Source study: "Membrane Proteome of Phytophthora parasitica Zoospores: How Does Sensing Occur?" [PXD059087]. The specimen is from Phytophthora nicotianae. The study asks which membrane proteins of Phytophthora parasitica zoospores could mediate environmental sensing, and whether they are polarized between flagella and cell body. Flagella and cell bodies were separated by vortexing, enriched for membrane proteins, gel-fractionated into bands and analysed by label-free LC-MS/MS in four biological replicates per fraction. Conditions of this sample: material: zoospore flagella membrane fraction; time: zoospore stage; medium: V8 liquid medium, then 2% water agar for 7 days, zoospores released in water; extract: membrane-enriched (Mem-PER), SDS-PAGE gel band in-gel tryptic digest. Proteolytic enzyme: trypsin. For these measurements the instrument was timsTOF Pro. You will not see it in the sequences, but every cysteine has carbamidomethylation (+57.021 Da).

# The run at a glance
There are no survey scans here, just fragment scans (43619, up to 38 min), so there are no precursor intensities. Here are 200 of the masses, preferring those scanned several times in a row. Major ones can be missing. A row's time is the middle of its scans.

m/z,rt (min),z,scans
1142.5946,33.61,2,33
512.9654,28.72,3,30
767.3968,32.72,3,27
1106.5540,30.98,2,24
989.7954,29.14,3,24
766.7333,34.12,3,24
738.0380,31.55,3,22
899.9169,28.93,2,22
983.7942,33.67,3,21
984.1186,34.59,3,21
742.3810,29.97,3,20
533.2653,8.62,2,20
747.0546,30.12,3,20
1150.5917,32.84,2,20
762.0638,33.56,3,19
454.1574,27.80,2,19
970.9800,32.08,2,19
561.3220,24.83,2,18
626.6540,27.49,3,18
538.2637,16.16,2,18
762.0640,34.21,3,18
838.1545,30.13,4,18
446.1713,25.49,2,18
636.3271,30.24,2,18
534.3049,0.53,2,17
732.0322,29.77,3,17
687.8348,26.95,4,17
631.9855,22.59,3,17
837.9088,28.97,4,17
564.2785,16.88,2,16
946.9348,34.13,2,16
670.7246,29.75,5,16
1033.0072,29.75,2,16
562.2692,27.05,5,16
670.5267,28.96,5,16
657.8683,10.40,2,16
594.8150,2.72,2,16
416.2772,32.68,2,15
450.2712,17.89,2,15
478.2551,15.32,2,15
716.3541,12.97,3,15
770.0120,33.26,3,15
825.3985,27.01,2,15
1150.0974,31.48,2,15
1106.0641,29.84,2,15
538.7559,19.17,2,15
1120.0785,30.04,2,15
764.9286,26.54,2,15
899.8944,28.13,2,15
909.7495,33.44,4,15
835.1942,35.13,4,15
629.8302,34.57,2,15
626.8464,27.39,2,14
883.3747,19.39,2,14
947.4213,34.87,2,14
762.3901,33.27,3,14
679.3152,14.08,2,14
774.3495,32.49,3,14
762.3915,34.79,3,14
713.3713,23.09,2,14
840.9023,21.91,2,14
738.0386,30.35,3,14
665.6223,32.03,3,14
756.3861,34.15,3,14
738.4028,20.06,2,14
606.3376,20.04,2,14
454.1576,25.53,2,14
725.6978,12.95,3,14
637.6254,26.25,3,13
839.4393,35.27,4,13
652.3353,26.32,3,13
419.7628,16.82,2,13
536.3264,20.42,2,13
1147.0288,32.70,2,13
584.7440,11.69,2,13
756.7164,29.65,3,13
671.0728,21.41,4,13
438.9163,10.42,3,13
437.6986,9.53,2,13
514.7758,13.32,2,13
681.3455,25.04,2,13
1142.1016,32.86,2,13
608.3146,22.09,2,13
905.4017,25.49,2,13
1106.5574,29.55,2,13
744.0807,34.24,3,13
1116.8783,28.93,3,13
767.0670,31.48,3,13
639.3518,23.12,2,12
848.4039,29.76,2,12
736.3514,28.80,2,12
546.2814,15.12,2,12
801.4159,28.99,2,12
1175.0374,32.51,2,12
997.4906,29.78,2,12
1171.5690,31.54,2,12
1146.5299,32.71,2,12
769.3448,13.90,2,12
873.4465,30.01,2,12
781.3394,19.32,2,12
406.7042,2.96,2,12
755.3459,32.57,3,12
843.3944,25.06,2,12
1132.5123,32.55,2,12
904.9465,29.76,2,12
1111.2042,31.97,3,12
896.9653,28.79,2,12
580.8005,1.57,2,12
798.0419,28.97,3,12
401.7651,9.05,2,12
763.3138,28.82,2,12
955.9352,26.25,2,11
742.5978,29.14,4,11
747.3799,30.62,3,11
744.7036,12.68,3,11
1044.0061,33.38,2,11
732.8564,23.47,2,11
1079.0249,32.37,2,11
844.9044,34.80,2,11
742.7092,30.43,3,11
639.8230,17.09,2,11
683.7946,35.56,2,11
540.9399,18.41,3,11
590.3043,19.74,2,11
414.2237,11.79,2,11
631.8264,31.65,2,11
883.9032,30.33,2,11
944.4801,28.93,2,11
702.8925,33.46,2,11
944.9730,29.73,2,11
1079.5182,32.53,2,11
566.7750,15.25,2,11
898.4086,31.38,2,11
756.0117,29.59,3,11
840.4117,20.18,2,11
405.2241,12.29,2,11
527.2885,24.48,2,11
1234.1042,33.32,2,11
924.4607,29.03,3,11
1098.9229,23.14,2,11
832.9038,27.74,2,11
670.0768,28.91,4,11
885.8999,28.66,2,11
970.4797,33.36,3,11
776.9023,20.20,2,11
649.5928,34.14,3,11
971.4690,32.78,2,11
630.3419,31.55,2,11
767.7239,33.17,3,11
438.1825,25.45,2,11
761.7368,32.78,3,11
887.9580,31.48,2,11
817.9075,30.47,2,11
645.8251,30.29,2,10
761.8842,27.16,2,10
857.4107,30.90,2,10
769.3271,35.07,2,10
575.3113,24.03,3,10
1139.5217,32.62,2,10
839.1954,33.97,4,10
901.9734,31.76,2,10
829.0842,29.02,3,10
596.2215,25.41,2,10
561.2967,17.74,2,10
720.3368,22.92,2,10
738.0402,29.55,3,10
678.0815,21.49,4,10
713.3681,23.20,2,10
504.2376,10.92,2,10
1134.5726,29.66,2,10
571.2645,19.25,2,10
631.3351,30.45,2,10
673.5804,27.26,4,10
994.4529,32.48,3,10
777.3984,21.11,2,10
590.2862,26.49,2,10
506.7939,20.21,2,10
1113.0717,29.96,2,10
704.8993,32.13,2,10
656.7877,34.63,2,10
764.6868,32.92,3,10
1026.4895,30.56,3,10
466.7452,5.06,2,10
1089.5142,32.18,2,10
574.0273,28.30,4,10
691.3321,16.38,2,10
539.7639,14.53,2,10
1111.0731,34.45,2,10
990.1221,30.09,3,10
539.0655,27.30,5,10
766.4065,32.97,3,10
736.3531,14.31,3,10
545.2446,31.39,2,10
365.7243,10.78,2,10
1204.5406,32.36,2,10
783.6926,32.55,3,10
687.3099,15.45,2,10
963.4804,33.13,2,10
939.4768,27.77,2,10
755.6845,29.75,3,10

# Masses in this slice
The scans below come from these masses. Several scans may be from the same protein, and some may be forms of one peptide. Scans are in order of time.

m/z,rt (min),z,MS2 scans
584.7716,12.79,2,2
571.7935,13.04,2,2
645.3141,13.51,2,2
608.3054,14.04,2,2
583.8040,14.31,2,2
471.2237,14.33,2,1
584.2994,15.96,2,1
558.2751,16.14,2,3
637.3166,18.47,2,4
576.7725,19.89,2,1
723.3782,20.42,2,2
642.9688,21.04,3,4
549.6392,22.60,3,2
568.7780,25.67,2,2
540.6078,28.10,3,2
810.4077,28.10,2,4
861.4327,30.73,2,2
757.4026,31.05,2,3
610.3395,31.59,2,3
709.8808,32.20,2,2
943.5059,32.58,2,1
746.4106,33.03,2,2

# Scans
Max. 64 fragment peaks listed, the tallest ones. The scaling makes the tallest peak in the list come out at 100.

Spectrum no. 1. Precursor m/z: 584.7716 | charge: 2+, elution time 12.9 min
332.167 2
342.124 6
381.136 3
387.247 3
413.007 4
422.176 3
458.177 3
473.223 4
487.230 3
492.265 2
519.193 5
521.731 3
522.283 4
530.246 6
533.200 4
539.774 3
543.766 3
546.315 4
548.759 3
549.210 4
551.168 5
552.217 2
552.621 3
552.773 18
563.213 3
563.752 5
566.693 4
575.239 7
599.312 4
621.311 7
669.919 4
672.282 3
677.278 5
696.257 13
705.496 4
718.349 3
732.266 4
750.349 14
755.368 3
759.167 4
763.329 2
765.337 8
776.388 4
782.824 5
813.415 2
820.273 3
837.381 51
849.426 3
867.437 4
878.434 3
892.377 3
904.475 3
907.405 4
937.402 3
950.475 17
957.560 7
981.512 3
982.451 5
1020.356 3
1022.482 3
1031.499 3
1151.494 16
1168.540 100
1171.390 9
Annotation: y4 492.265; y5 +E 621.311; y6 +E 750.349; y7 +S 837.381; y8 +I 950.475; b3 +M(+15.99)AI 332.167; b6 +SEE 677.278; b8 +M(+15.99)L 937.402; precursor-64^2 552.773; precursor 1168.540
Match: M(+15.99)AISEEM(+15.99)LGR
Assignment confidence: confident
Protein: Vacuolar proton pump subunit B (L914_09326, W2GS66)

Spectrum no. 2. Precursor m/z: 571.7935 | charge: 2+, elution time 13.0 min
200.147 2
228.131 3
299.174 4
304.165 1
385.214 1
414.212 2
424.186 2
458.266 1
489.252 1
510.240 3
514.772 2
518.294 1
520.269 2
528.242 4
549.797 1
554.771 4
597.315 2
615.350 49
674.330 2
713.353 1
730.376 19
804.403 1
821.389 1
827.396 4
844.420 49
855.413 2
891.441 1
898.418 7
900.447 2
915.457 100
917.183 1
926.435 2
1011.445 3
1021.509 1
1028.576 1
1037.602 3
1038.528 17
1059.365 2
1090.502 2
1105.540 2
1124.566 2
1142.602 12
Annotation: y2 +ER 304.165; y4 +TI 518.294; y5 +P 615.350; y6 +D 730.376; y7 +N 844.420; y8 +A 915.457; y9^2 +L 514.772; b2 +NL 228.131; b3 +A 299.174; b5 +ND 528.242; y6-17 713.353; y7-17 827.396; y8-17 898.418; b5-18 510.240
Match: NLANDPTIER
Assignment confidence: confident
Protein: Vacuolar proton pump subunit B (L914_09326, W2GS66)

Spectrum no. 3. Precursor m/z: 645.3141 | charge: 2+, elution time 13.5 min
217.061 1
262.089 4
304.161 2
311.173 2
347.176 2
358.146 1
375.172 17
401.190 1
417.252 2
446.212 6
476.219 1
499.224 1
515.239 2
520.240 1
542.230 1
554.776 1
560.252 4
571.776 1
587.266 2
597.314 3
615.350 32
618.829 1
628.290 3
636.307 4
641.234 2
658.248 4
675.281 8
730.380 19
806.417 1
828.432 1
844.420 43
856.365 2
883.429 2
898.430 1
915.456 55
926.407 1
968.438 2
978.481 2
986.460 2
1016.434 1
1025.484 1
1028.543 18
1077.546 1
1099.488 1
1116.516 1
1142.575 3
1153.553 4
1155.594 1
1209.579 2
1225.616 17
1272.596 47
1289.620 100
Against scan 2, the neutral mass is about 147.04 Da heavier. The peaks in common include that scan's y2, y5, y6, y7 and y8. Moved by the same mass: that scan's b2 to 375.172 (b3 here), b3 to 446.212 (b4 here), b5 to 675.281 (b6 here).
Annotation: y2 +ER 304.161; y3 +I 417.252; y5 +PT 615.350; y6 +D 730.380; y7 +N 844.420; y8 +A 915.456; y9 +L 1028.543; y10 +N 1142.575; b2 +M(+15.99)N 262.089; b3 +L 375.172; b4 +A 446.212; b5 +N 560.252; b6 +D 675.281; b9 +PTI 986.460; y8-17 898.430; b3-64 311.173; b3-17 358.146; b6-17 658.248; b8-17 856.365; b9-18 968.438; a3 347.176; precursor-18^2 636.307; precursor 1289.620
Match: M(+15.99)NLANDPTIER
Assignment confidence: confident
Protein: Vacuolar proton pump subunit B (L914_09326, W2GS66)

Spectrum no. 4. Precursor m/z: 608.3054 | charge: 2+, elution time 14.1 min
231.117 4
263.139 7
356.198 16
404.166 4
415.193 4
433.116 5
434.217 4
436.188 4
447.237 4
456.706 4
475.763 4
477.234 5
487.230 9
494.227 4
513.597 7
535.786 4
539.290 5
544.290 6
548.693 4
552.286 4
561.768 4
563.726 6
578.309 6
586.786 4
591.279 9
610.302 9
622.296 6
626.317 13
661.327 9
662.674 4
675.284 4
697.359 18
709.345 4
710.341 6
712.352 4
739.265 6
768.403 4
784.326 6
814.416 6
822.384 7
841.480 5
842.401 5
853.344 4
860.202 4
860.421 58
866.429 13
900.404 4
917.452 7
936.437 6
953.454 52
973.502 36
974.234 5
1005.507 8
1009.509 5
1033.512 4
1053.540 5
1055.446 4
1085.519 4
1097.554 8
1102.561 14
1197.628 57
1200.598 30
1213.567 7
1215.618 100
Annotation: y5 539.290; y6 +S 626.317; y7 +A 697.359; y8 +Y 860.421; y9 +L 973.502; b3 +NQL 356.198; y8-18 842.401; b7-18 822.384; precursor 1215.618
Match: NQLYASYATGK
Assignment confidence: confident
Protein: Vacuolar proton pump subunit B (L914_09326, W2GS66)

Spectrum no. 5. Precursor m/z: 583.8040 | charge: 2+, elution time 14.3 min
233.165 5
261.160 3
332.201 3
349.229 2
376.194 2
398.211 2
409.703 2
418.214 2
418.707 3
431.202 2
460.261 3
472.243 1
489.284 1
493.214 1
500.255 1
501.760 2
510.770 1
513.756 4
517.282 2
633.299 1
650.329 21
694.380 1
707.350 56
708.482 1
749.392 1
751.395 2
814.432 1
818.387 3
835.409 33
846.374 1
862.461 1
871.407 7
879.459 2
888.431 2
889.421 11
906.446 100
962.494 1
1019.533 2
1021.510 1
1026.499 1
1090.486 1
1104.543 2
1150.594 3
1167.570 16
Annotation: y5 650.329; y6 +G 707.350; y7 +Q 835.409; y7^2 418.214; y8 +A 906.446; y9 +I 1019.533; b2 +FI 261.160; b3 +A 332.201; b4 +Q 460.261; b5 +G 517.282; y5-17 633.299; y7-17 818.387; y7-17^2 409.703; y8-17 889.421; y9-17^2 501.760; b5-17 500.255; b8-17 888.431; a2 233.165; a5 489.284
Match: FIAQGPYQSR
Assignment confidence: confident
Protein: Vacuolar proton pump subunit B (L914_09326, W2GS66)

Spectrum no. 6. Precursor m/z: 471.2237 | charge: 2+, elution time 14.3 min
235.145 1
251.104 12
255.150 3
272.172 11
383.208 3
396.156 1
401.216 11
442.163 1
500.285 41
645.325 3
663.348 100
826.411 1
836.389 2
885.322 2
Annotation: y2 +PR 272.172; y3 +E 401.216; y4 +V 500.285; y5 +Y 663.348; y6 +Y 826.411; b3 +DYY 442.163; y3-18 383.208; a2 251.104
Match: DYYVEPR
Assignment confidence: confident
Protein: Vacuolar proton pump subunit B (L914_09326, W2GS66)

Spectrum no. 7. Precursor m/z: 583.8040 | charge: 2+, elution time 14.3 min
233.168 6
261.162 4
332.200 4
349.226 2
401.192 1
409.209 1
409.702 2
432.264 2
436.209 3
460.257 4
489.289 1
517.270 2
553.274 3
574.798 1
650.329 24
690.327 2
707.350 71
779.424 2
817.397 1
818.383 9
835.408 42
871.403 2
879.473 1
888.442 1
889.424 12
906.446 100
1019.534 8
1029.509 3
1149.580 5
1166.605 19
The same precursor as scan 5 and at about the same time. Recurring here: that scan's b2, b3, b4, y5, y6, y7, y8 and y9.
Annotation: y4 553.274; y5 +P 650.329; y6 +G 707.350; y7 +Q 835.408; y8 +A 906.446; y9 +I 1019.534; b2 +FI 261.162; b3 +A 332.200; b4 +Q 460.257; y6-17 690.327; y7-18 817.397; y7-17 818.383; y8-17 889.424; a2 233.168; a4 432.264; precursor-18^2 574.798; precursor 1166.605
Match: FIAQGPYQSR
Assignment confidence: confident
Protein: Vacuolar proton pump subunit B (L914_09326, W2GS66)

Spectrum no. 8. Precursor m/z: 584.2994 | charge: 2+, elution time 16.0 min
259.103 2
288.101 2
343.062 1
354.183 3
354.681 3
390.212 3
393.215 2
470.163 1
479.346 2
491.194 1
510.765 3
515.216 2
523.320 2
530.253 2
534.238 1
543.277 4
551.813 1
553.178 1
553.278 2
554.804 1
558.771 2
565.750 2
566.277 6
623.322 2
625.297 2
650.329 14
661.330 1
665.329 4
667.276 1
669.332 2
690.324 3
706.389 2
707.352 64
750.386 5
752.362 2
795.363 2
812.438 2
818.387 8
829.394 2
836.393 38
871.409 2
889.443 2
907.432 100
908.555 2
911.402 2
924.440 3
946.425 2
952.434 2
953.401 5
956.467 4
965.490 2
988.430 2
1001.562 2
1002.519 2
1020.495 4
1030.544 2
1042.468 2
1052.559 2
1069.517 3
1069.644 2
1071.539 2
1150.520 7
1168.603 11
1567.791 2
Relative to scan 5, the neutral mass is about 0.99 Da heavier. The peaks in common include that scan's y5 and y6. Moved by the same mass: scan 5's y7 to 836.393, y8 to 907.432.
Annotation: y3 +QSR 390.212; y4 +Y 553.278; y5 +P 650.329; y6 +G 707.352; y6^2 354.183; y7 +Q(+0.98) 836.393; y8 +A 907.432; y9^2 +I 510.765; y6-17 690.324; y7-18 818.387; y9-18 1002.519
Match: FIAQ(+0.98)GPYQSR
Assignment confidence: confident
Protein: Vacuolar proton pump subunit B (L914_09326, W2GS66)

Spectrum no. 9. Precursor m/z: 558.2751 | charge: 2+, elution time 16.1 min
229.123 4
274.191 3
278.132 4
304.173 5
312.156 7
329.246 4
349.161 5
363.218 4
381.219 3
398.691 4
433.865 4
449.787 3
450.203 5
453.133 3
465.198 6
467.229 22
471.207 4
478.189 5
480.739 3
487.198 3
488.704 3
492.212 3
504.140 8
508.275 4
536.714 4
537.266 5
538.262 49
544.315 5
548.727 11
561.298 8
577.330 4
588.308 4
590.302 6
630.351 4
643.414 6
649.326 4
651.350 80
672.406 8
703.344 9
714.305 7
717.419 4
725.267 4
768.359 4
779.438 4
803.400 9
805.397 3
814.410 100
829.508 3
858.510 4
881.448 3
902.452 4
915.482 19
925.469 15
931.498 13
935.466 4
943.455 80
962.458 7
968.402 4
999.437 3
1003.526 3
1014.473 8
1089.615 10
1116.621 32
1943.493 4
Annotation: y3 +YER 467.229; y4 +A 538.262; y5 +L 651.350; y6 +Y 814.410; y7 +E 943.455; y8 +A 1014.473; b4 465.198; b6 +LA 649.326; y3-17 450.203
Match: TAEYLAYER
Assignment confidence: confident
Protein: Vacuolar proton pump subunit B (L914_09326, W2GS66)

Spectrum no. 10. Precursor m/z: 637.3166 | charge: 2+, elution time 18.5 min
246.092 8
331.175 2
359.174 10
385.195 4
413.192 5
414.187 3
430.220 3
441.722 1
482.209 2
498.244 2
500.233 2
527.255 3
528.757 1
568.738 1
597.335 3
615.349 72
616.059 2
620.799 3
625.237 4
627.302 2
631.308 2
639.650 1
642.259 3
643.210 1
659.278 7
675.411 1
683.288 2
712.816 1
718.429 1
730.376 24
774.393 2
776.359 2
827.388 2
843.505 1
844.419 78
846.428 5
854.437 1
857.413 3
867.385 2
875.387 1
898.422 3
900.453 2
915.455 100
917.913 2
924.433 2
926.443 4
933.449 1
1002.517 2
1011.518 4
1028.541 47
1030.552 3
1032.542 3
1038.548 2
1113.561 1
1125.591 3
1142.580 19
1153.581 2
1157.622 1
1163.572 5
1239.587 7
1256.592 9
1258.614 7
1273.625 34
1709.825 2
Relative to scan 3, the neutral mass is about 16.00 Da lighter. Recurring here: that scan's y5, y6, y7, y8, y9 and y10. Moved by the same mass: scan 3's b2 to 246.092, b3 to 359.174, b6 to 659.278.
Annotation: y5 615.349; y6 +D 730.376; y7 +N 844.419; y8 +A 915.455; y9 +L 1028.541; y10 +N 1142.580; b2 +MN 246.092; b3 +L 359.174; b6 +AND 659.278; y5-18 597.335; y7-17 827.388; y8-17 898.422; y9-17 1011.518; b4-17 413.192; b6-17 642.259; precursor 1273.625
Match: MNLANDPTIER
Assignment confidence: confident
Protein: Vacuolar proton pump subunit B (L914_09326, W2GS66)

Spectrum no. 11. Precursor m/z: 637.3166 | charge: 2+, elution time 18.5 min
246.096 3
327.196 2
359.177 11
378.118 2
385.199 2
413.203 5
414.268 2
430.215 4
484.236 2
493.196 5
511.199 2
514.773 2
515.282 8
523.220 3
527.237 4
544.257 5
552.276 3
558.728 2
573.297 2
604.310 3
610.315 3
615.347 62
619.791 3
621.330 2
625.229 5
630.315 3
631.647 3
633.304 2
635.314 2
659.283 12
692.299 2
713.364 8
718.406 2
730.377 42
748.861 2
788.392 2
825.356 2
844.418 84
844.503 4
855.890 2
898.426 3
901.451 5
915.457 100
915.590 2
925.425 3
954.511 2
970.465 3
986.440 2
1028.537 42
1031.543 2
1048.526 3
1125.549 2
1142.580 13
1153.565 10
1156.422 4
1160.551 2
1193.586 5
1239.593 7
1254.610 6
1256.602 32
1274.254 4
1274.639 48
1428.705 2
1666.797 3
Same precursor as scan 10 and at about the same time. Shared peaks include scan 10's b3, b6, y5, y6, y7, y8, y9 and y10.
Annotation: y5 615.347; y6 +D 730.377; y7 +N 844.418; y8 +A 915.457; y9 +L 1028.537; y9^2 514.773; y10 +N 1142.580; b3 +MNL 359.177; b4 +A 430.215; b5 +N 544.257; b6 +D 659.283; b9 +PTI 970.465; y8-17 898.426; y10-17 1125.549; b5-17 527.237
Match: MNLANDPTIER
Assignment confidence: confident
Protein: Vacuolar proton pump subunit B (L914_09326, W2GS66)

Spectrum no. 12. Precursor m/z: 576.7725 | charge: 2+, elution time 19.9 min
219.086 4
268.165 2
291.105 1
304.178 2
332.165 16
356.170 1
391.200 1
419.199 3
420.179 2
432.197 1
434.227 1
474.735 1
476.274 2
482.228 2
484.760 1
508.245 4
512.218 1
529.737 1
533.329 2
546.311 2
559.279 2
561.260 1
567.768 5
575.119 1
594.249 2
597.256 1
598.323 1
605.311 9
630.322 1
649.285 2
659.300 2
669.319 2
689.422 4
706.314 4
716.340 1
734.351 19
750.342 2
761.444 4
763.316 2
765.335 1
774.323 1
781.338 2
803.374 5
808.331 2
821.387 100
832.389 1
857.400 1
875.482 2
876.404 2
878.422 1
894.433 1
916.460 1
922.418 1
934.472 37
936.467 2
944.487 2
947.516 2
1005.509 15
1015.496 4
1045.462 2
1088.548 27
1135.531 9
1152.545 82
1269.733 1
Compared with scan 1, the neutral mass is about 16.00 Da lighter. The peaks in common include scan 1's b3. Moved by the same mass: that scan's y5 to 605.311, y6 to 734.351, y7 to 821.387, y8 to 934.472.
Annotation: y5 605.311; y6 +E 734.351; y7 +S 821.387; y8 +I 934.472; y9 +A 1005.509; b3 +M(+15.99)AI 332.165; b4 +S 419.199; b7 +EEM 808.331; y6-18 716.340; y7-18 803.374; y8-18 916.460; b3-64 268.165; a4 391.200; precursor-18^2 567.768; precursor 1152.545
Match: M(+15.99)AISEEMLGR
Assignment confidence: confident
Protein: Vacuolar proton pump subunit B (L914_09326, W2GS66)

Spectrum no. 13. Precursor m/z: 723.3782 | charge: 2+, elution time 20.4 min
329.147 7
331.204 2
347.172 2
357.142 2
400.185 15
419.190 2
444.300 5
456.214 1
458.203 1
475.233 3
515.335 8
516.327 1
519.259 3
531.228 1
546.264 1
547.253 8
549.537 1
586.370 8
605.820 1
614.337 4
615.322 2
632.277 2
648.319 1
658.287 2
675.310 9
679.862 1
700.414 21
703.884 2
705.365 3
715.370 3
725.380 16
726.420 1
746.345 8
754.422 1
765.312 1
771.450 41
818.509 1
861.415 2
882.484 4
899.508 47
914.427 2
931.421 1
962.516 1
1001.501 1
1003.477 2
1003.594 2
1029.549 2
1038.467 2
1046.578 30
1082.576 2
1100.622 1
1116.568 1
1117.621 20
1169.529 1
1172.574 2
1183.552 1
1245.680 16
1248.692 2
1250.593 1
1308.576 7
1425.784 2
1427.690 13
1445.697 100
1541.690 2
Annotation: y4 444.300; y5 +A 515.335; y6 +A 586.370; y7 +N 700.414; y8 +A 771.450; y9 +Q 899.508; y10 +F 1046.578; y11 +A 1117.621; y12 +Q 1245.680; b3 +AEQ 329.147; b4 +A 400.185; b5 +F 547.253; b6 +Q 675.310; b7 +A 746.345; b9 +NA 931.421; b12 +AAV 1172.574; y8-17 754.422; y9-17 882.484; y10-17 1029.549; b6-17 658.287; a5 519.259; int. QAF 347.172; int. QAFQ 475.233
Match: AEQAFQANAAAVVR
Assignment confidence: confident
Protein: Vacuolar proton pump subunit B (L914_09326, W2GS66)

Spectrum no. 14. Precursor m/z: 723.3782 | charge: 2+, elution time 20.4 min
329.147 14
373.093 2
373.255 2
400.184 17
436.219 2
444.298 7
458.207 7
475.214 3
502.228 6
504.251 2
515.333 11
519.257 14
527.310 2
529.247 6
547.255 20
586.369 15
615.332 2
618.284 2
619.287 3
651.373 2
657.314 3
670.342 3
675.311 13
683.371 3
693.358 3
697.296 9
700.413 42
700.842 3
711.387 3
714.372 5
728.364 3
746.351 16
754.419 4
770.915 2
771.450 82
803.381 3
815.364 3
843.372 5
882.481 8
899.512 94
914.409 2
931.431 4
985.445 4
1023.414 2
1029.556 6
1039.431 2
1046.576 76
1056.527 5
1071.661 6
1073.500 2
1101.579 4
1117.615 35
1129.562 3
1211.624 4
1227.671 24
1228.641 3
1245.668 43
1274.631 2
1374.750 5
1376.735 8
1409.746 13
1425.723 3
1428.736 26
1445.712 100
Same precursor as scan 13 and at about the same time. The peaks in common include that scan's y5, y6, y7, y8, y9, y10, y11 and y12.
Annotation: y3 +VVR 373.255; y4 +A 444.298; y5 +A 515.333; y6 +A 586.369; y7 +N 700.413; y8 +A 771.450; y9 +Q 899.512; y10 +F 1046.576; y11 +A 1117.615; y12 +Q 1245.668; b3 +AEQ 329.147; b4 +A 400.184; b5 +F 547.255; b6 +Q 675.311; b7 +A 746.351; b9 +NA 931.431; b11 +AA 1073.500; y8-17 754.419; y9-17 882.481; y10-17 1029.556; y12-17 1228.641; b5-18 529.247; b8-17 843.372; b9-17 914.409; b10-17 985.445; a5 519.257; precursor-18^2 714.372
Match: AEQAFQANAAAVVR
Assignment confidence: confident
Protein: Vacuolar proton pump subunit B (L914_09326, W2GS66)

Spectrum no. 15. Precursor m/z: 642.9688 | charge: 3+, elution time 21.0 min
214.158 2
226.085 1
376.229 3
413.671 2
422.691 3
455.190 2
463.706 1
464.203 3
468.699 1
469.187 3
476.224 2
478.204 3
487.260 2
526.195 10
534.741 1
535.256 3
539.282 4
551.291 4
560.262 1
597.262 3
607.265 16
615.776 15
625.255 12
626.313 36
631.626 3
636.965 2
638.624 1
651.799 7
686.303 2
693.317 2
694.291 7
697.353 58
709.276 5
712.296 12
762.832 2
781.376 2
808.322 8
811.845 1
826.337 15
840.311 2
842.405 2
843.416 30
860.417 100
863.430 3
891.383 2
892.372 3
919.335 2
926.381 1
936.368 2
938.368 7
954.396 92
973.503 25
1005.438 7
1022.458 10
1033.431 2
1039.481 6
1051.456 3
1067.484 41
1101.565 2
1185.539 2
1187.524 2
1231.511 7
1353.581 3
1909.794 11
Relative to scan 4, this peptide measures about 711.29 Da heavier. Shared peaks include that scan's y5, y6, y7, y8 and y9. Shifted by that mass: that scan's b3 to 1067.484 (b10 here).
Annotation: y5 539.282; y6 +S 626.313; y7 +A 697.353; y8 +Y 860.417; y9 +L 973.503; y9^2 487.260; y10 +Q 1101.565; y10^2 551.291; b5 526.195; b6 +V 625.255; b7 +S 712.296; b8 +N 826.337; b8^2 413.671; b9 +Q 954.396; b10 +L 1067.484; b11^2 +Y 615.776; b15^2 811.845; y8-18 842.405; b7-18 694.291; b8-18 808.322; b9-18 936.368; b9-18^2 468.699; b9-17^2 469.187; b11-17^2 607.265; b13-17^2 686.303; a6 597.262; a10 1039.481; precursor-18^3 636.965
Match: DDHSAVSNQLYASYATGK
Assignment confidence: confident
Protein: Vacuolar proton pump subunit B (L914_09326, W2GS66)

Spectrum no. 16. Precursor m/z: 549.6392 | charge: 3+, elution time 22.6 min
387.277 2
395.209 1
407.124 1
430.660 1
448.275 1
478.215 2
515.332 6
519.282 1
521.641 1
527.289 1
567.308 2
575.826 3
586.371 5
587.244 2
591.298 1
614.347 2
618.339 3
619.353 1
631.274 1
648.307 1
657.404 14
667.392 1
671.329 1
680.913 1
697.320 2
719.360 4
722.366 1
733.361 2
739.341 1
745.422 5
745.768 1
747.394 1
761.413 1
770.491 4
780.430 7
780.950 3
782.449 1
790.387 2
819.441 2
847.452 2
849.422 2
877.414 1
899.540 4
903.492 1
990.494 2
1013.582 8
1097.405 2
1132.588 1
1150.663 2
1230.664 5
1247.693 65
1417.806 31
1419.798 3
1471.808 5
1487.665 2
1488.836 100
Annotation: y3 +IVR 387.277; y4 +Q 515.332; y5 +A 586.371; y6 +A 657.404; y7 +I 770.491; y8 +E 899.540; y9 +N 1013.582; y10^2 +H 575.826; y11 +P 1247.693; y13 +GL 1417.806; y14 +A 1488.836; y15^2 +A 780.430; b9 877.414; b10 +I 990.494; b12 +AA 1132.588; y10-17^2 567.308; y11-17 1230.664; y14-17 1471.808; a9 849.422
Match: SAAGLPHNEIAAQIVR
Assignment confidence: confident
Protein: Vacuolar proton pump subunit B (L914_09326, W2GS66)

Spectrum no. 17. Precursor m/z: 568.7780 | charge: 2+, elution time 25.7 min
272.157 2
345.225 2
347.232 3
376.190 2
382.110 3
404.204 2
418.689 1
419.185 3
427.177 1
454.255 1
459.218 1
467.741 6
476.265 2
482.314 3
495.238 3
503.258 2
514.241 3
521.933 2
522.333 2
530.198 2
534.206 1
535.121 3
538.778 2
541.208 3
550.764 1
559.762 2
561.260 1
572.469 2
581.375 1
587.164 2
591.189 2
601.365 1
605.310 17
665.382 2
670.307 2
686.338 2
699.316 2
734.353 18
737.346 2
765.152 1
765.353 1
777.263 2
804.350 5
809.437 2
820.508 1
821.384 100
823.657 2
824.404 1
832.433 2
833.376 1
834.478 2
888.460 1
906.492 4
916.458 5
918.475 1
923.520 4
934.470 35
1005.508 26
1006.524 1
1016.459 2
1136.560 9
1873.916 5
Compared with scan 12, the neutral mass is about 15.99 Da lighter. Recurring here: that scan's y5, y6, y7, y8 and y9.
Annotation: y3 +LGR 345.225; y4 +M 476.265; y5 +E 605.310; y6 +E 734.353; y7 +S 821.384; y8 +I 934.470; y8^2 467.741; y9 +A 1005.508; y9^2 503.258; y8-18 916.458
Match: MAISEEMLGR
Assignment confidence: confident
Protein: Vacuolar proton pump subunit B (L914_09326, W2GS66)

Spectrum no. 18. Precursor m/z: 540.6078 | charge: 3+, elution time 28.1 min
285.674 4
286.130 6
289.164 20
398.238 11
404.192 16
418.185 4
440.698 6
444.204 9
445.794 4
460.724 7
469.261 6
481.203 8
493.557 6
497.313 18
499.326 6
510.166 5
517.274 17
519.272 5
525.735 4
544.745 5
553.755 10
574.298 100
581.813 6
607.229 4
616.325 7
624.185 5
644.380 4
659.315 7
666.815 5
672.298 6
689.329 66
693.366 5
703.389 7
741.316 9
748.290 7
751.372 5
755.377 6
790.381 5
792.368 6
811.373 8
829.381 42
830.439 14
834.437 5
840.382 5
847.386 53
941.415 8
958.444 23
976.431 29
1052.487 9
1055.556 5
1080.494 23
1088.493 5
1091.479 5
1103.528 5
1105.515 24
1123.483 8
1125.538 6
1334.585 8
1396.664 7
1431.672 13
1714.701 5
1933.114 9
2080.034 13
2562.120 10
Annotation: y2 +NR 289.164; y3 +D 404.192; y4 +I 517.274; y5 +G 574.298; y6 +D 689.329; y7 +T 790.381; y8 +G 847.386; y9 +E 976.431; y10 +F 1123.483; b4 398.238; b5 +V 497.313; b6 +F 644.380; b8 +EG 830.439; b11 +TDG 1103.528; y6-17 672.298; y8-18 829.381; y12-18^2 666.815; y13-18 1431.672
Match: AVVQVFEGTDGIDNR
Assignment confidence: confident
Protein: Vacuolar proton pump subunit B (L914_09326, W2GS66)

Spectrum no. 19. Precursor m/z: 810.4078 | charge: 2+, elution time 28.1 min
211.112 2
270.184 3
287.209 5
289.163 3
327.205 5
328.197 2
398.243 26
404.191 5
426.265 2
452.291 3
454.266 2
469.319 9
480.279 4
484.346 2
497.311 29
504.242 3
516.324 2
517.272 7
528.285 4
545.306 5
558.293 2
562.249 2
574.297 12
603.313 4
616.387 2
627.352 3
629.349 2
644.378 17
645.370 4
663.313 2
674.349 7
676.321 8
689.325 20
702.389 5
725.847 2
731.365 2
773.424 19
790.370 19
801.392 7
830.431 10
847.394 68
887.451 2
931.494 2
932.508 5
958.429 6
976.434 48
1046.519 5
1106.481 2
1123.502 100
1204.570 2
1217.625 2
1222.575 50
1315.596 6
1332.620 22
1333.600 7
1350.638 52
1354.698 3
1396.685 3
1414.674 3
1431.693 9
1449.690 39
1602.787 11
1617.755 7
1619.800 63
The same neutral mass as scan 18, in a different charge state and at about the same time. Recurring here: scan 18's y3, y4, y5, y6, y7, y8, y9 and y10.
Annotation: y2 +NR 289.163; y3 +D 404.191; y4 +I 517.272; y5 +G 574.297; y6 +D 689.325; y7 +T 790.370; y8 +G 847.394; y9 +E 976.434; y10 +F 1123.502; y10^2 562.249; y11 +V 1222.575; y12 +Q 1350.638; y13 +V 1449.690; b3 +AVV 270.184; b4 +Q 398.243; b5 +V 497.311; b6 +F 644.378; b7 +E 773.424; b9 +GT 931.494; b10 +D 1046.519; y9-18 958.429; y10-17 1106.481; y11-18 1204.570; y12-18 1332.620; y12-17 1333.600; y13-18 1431.693; b5-17 480.279; b6-17 627.352; a5 469.319; a6 616.387; precursor-18^2 801.392; precursor 1619.800; int. VVQ 327.205
Match: AVVQVFEGTDGIDNR
Assignment confidence: confident
Protein: Vacuolar proton pump subunit B (L914_09326, W2GS66)

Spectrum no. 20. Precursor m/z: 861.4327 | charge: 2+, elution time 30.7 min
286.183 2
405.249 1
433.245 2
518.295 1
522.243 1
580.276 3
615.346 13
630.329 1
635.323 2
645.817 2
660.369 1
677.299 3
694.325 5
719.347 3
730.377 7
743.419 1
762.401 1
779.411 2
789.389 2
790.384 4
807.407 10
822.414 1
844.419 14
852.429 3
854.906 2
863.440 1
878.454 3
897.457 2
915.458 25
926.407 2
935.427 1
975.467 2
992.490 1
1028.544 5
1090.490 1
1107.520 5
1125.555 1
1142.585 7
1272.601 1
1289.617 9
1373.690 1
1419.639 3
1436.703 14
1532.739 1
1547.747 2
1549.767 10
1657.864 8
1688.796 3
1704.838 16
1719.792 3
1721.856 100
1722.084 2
Against scan 3, the neutral mass is about 432.24 Da heavier. Recurring here: scan 3's y5, y6, y7, y8, y9 and y10. Shifted by that mass: that scan's b2 to 694.325 (b6 here), b3 to 807.407 (b7 here), b4 to 878.454 (b8 here), b5 to 992.490 (b9 here), b6 to 1107.520 (b10 here).
Annotation: y4 518.295; y5 +P 615.346; y6 +D 730.377; y7 +N 844.419; y8 +A 915.458; y9 +L 1028.544; y10 +N 1142.585; y11 +M(+15.99) 1289.617; y12 +F 1436.703; y13 +L 1549.767; b4 433.245; b5 +M(+15.99) 580.276; b6 +N 694.325; b7 +L 807.407; b8 +A 878.454; b9 +N 992.490; b10 +D 1107.520; b14 1547.747; y8-18 897.457; y10-17 1125.555; y11-17 1272.601; y13-17 1532.739; b6-64 630.329; b6-17 677.299; b7-18 789.389; b7-17 790.384; b9-17 975.467; b10-17 1090.490; a4 405.249; a7 779.411; precursor-18^2 852.429; precursor 1721.856; int. LFM(+15.99)N 522.243
Match: TALFM(+15.99)NLANDPTIER
Assignment confidence: confident
Protein: Vacuolar proton pump subunit B (L914_09326, W2GS66)

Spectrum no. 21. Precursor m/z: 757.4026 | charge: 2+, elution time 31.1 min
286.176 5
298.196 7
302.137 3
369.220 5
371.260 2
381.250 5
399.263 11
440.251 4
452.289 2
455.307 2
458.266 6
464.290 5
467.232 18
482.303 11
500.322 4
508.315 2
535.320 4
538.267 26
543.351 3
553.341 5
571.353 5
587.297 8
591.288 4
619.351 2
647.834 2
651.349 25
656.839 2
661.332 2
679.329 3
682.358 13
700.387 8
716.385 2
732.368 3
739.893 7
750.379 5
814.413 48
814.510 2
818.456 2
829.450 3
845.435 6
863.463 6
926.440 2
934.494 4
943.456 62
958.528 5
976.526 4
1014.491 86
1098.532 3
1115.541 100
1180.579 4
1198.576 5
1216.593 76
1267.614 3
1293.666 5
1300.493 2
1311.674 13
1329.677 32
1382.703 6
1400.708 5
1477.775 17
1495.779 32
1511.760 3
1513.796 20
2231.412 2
Relative to scan 9, this peptide measures about 398.26 Da heavier. The peaks in common include that scan's y3, y4, y5, y6, y7 and y8. Shifted by that mass: that scan's b4 to 863.463 (b8 here).
Annotation: y3 +YER 467.232; y4 +A 538.267; y5 +L 651.349; y6 +Y 814.413; y7 +E 943.456; y8 +A 1014.491; y9 +T 1115.541; y10 +T 1216.593; y11 +L 1329.677; y12 +A 1400.708; b4 399.263; b6 +TA 571.353; b7 +E 700.387; b8 +Y 863.463; b9 +L 976.526; y7-17 926.440; y9-17 1098.532; y10-18 1198.576; y11-18 1311.674; y12-18 1382.703; b4-18 381.250; b5-18 482.303; b6-18 553.341; b8-18 845.435; b9-18 958.528; a6 543.351; precursor 1513.796; int. ALT 286.176; int. TAE 302.137
Match: LALTTAEYLAYER
Assignment confidence: confident
Protein: Vacuolar proton pump subunit B (L914_09326, W2GS66)

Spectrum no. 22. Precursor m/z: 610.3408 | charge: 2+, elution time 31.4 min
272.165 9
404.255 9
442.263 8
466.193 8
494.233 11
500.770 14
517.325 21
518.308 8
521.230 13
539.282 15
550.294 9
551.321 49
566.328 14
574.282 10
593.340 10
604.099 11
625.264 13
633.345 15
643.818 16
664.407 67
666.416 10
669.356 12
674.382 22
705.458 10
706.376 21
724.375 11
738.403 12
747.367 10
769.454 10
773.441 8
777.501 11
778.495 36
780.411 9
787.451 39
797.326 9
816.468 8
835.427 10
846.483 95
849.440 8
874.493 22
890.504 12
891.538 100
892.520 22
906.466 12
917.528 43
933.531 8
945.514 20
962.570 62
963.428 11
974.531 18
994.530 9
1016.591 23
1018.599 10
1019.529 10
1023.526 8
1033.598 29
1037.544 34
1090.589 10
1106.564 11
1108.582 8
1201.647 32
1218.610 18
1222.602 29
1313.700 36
Annotation: y4 551.321; y5 +L 664.407; y6 +L 777.501; y7 +N 891.538; y8 +A 962.570; y9 +A 1033.598; b7 669.356; y7-17 874.493; y9-17 1016.591
Match: DAAANLLYQIK
Assignment confidence: confident
Protein: Calponin-homology (CH) domain-containing protein (L917_13444, W2KQA4)

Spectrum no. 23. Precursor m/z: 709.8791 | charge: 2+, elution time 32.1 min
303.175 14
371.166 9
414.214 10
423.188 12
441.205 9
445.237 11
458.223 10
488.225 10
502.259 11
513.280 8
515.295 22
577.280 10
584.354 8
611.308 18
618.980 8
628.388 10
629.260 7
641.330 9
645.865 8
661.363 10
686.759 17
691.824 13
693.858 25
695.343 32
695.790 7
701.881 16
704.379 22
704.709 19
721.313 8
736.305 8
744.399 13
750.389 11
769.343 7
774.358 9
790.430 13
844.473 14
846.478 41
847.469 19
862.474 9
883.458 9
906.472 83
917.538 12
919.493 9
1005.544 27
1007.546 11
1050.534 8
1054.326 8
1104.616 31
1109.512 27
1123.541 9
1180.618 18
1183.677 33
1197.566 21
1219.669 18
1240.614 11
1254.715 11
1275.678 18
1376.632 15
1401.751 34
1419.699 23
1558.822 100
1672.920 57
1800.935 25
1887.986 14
Annotation: y5 515.295; y6 +L 628.388; y8 +YD 906.472; y9 +V 1005.544; y10 +V 1104.616; b4 414.214; b5 +V 513.280
Match: AGWVVYDLPATAR
Assignment confidence: probable
Protein: Calponin-homology (CH) domain-containing protein (L917_13444, W2KQA4)

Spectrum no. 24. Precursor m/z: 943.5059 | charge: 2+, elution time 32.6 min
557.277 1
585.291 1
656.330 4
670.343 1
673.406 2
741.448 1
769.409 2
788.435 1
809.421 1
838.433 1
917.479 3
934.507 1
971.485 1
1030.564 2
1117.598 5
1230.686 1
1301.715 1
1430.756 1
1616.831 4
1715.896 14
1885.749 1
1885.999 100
Annotation: y5 673.406; y6 +D 788.435; y7 +E 917.479; y8 +L 1030.564; y9 +S 1117.598; y10 +L 1230.686; y11 +A 1301.715; y12 +E 1430.756; y14 +GE 1616.831; y15 +V 1715.896; b6 585.291; b7 +A 656.330; b8 +L 769.409; b9-18 838.433; precursor-18^2 934.507; precursor 1885.999
Match: AVVGEEALSLEDHLYLK
Assignment confidence: confident
Protein: Vacuolar proton pump subunit B (L914_09326, W2GS66)

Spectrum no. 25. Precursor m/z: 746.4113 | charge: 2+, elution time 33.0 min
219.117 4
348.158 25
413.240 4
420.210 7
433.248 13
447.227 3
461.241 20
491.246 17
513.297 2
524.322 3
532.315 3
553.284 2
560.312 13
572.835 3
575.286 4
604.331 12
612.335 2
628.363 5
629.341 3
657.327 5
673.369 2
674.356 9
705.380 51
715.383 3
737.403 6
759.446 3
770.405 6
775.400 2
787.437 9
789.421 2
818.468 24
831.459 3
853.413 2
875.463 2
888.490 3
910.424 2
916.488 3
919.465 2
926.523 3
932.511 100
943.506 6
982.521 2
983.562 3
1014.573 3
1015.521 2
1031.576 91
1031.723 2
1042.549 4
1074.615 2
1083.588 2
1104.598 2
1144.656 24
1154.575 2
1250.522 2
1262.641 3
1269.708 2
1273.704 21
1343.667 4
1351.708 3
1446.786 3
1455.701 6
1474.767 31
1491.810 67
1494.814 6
Annotation: y4 420.210; y5 +A 491.246; y6 +L 604.331; y7 +T 705.380; y8 +L 818.468; y9 +N 932.511; y10 +V 1031.576; y11 +I 1144.656; y11^2 572.835; y12 +E 1273.704; b2 +FA 219.117; b3 +E 348.158; b4 +I 461.241; b5 +V 560.312; b6 +N 674.356; b7 +L 787.437; b8 +T 888.490; b6-17 657.327; b7-17 770.405; b9-18 983.562; a4 433.248; a5 532.315; a7 759.446; precursor-18^2 737.403; precursor 1491.810; int. AEIV 413.240
Match: FAEIVNLTLASGEK
Assignment confidence: confident
Protein: Vacuolar proton pump subunit B (L914_09326, W2GS66)

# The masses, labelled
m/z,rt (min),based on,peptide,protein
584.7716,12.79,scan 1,M(+15.99)AISEEM(+15.99)LGR,Vacuolar proton pump subunit B (W2GS66)
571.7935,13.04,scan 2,NLANDPTIER,Vacuolar proton pump subunit B (W2GS66)
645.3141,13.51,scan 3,M(+15.99)NLANDPTIER,Vacuolar proton pump subunit B (W2GS66)
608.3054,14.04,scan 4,NQLYASYATGK,Vacuolar proton pump subunit B (W2GS66)
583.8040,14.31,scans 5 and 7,FIAQGPYQSR,Vacuolar proton pump subunit B (W2GS66)
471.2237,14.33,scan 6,DYYVEPR,Vacuolar proton pump subunit B (W2GS66)
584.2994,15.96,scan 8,FIAQ(+0.98)GPYQSR,Vacuolar proton pump subunit B (W2GS66)
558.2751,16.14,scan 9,TAEYLAYER,Vacuolar proton pump subunit B (W2GS66)
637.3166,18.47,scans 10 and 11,MNLANDPTIER,Vacuolar proton pump subunit B (W2GS66)
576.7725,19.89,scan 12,M(+15.99)AISEEMLGR,Vacuolar proton pump subunit B (W2GS66)
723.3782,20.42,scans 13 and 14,AEQAFQANAAAVVR,Vacuolar proton pump subunit B (W2GS66)
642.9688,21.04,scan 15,DDHSAVSNQLYASYATGK,Vacuolar proton pump subunit B (W2GS66)
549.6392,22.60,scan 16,SAAGLPHNEIAAQIVR,Vacuolar proton pump subunit B (W2GS66)
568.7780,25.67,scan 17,MAISEEMLGR,Vacuolar proton pump subunit B (W2GS66)
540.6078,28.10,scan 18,AVVQVFEGTDGIDNR,Vacuolar proton pump subunit B (W2GS66)
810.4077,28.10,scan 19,AVVQVFEGTDGIDNR,Vacuolar proton pump subunit B (W2GS66)
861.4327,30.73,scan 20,TALFM(+15.99)NLANDPTIER,Vacuolar proton pump subunit B (W2GS66)
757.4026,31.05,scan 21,LALTTAEYLAYER,Vacuolar proton pump subunit B (W2GS66)
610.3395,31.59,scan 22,DAAANLLYQIK,Calponin-homology (CH) domain-containing protein (W2KQA4)
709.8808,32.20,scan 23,AGWVVYDLPATAR,Calponin-homology (CH) domain-containing protein (W2KQA4)
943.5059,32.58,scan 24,AVVGEEALSLEDHLYLK,Vacuolar proton pump subunit B (W2GS66)
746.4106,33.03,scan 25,FAEIVNLTLASGEK,Vacuolar proton pump subunit B (W2GS66)

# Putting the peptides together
- Scans 1, 2, 3, 4, 5, 6, 7, 8, 9, 10, 11, 12, 13, 14, 15, 16, 17, 18, 19, 20, 21, 24 and 25: 15 peptides of Vacuolar proton pump subunit B (L914_09326, W2GS66). These scans cover residues 4-24, 48-61, 74-88, 101-110, 173-188, 236-250, 256-268, 392-409, 416-432 and 441-450 of its 495 residues.
- Scans 22 and 23: 2 peptides of Calponin-homology (CH) domain-containing protein (L917_13444, W2KQA4). These scans cover residues 155-165 and 774-786 of its 1591 residues.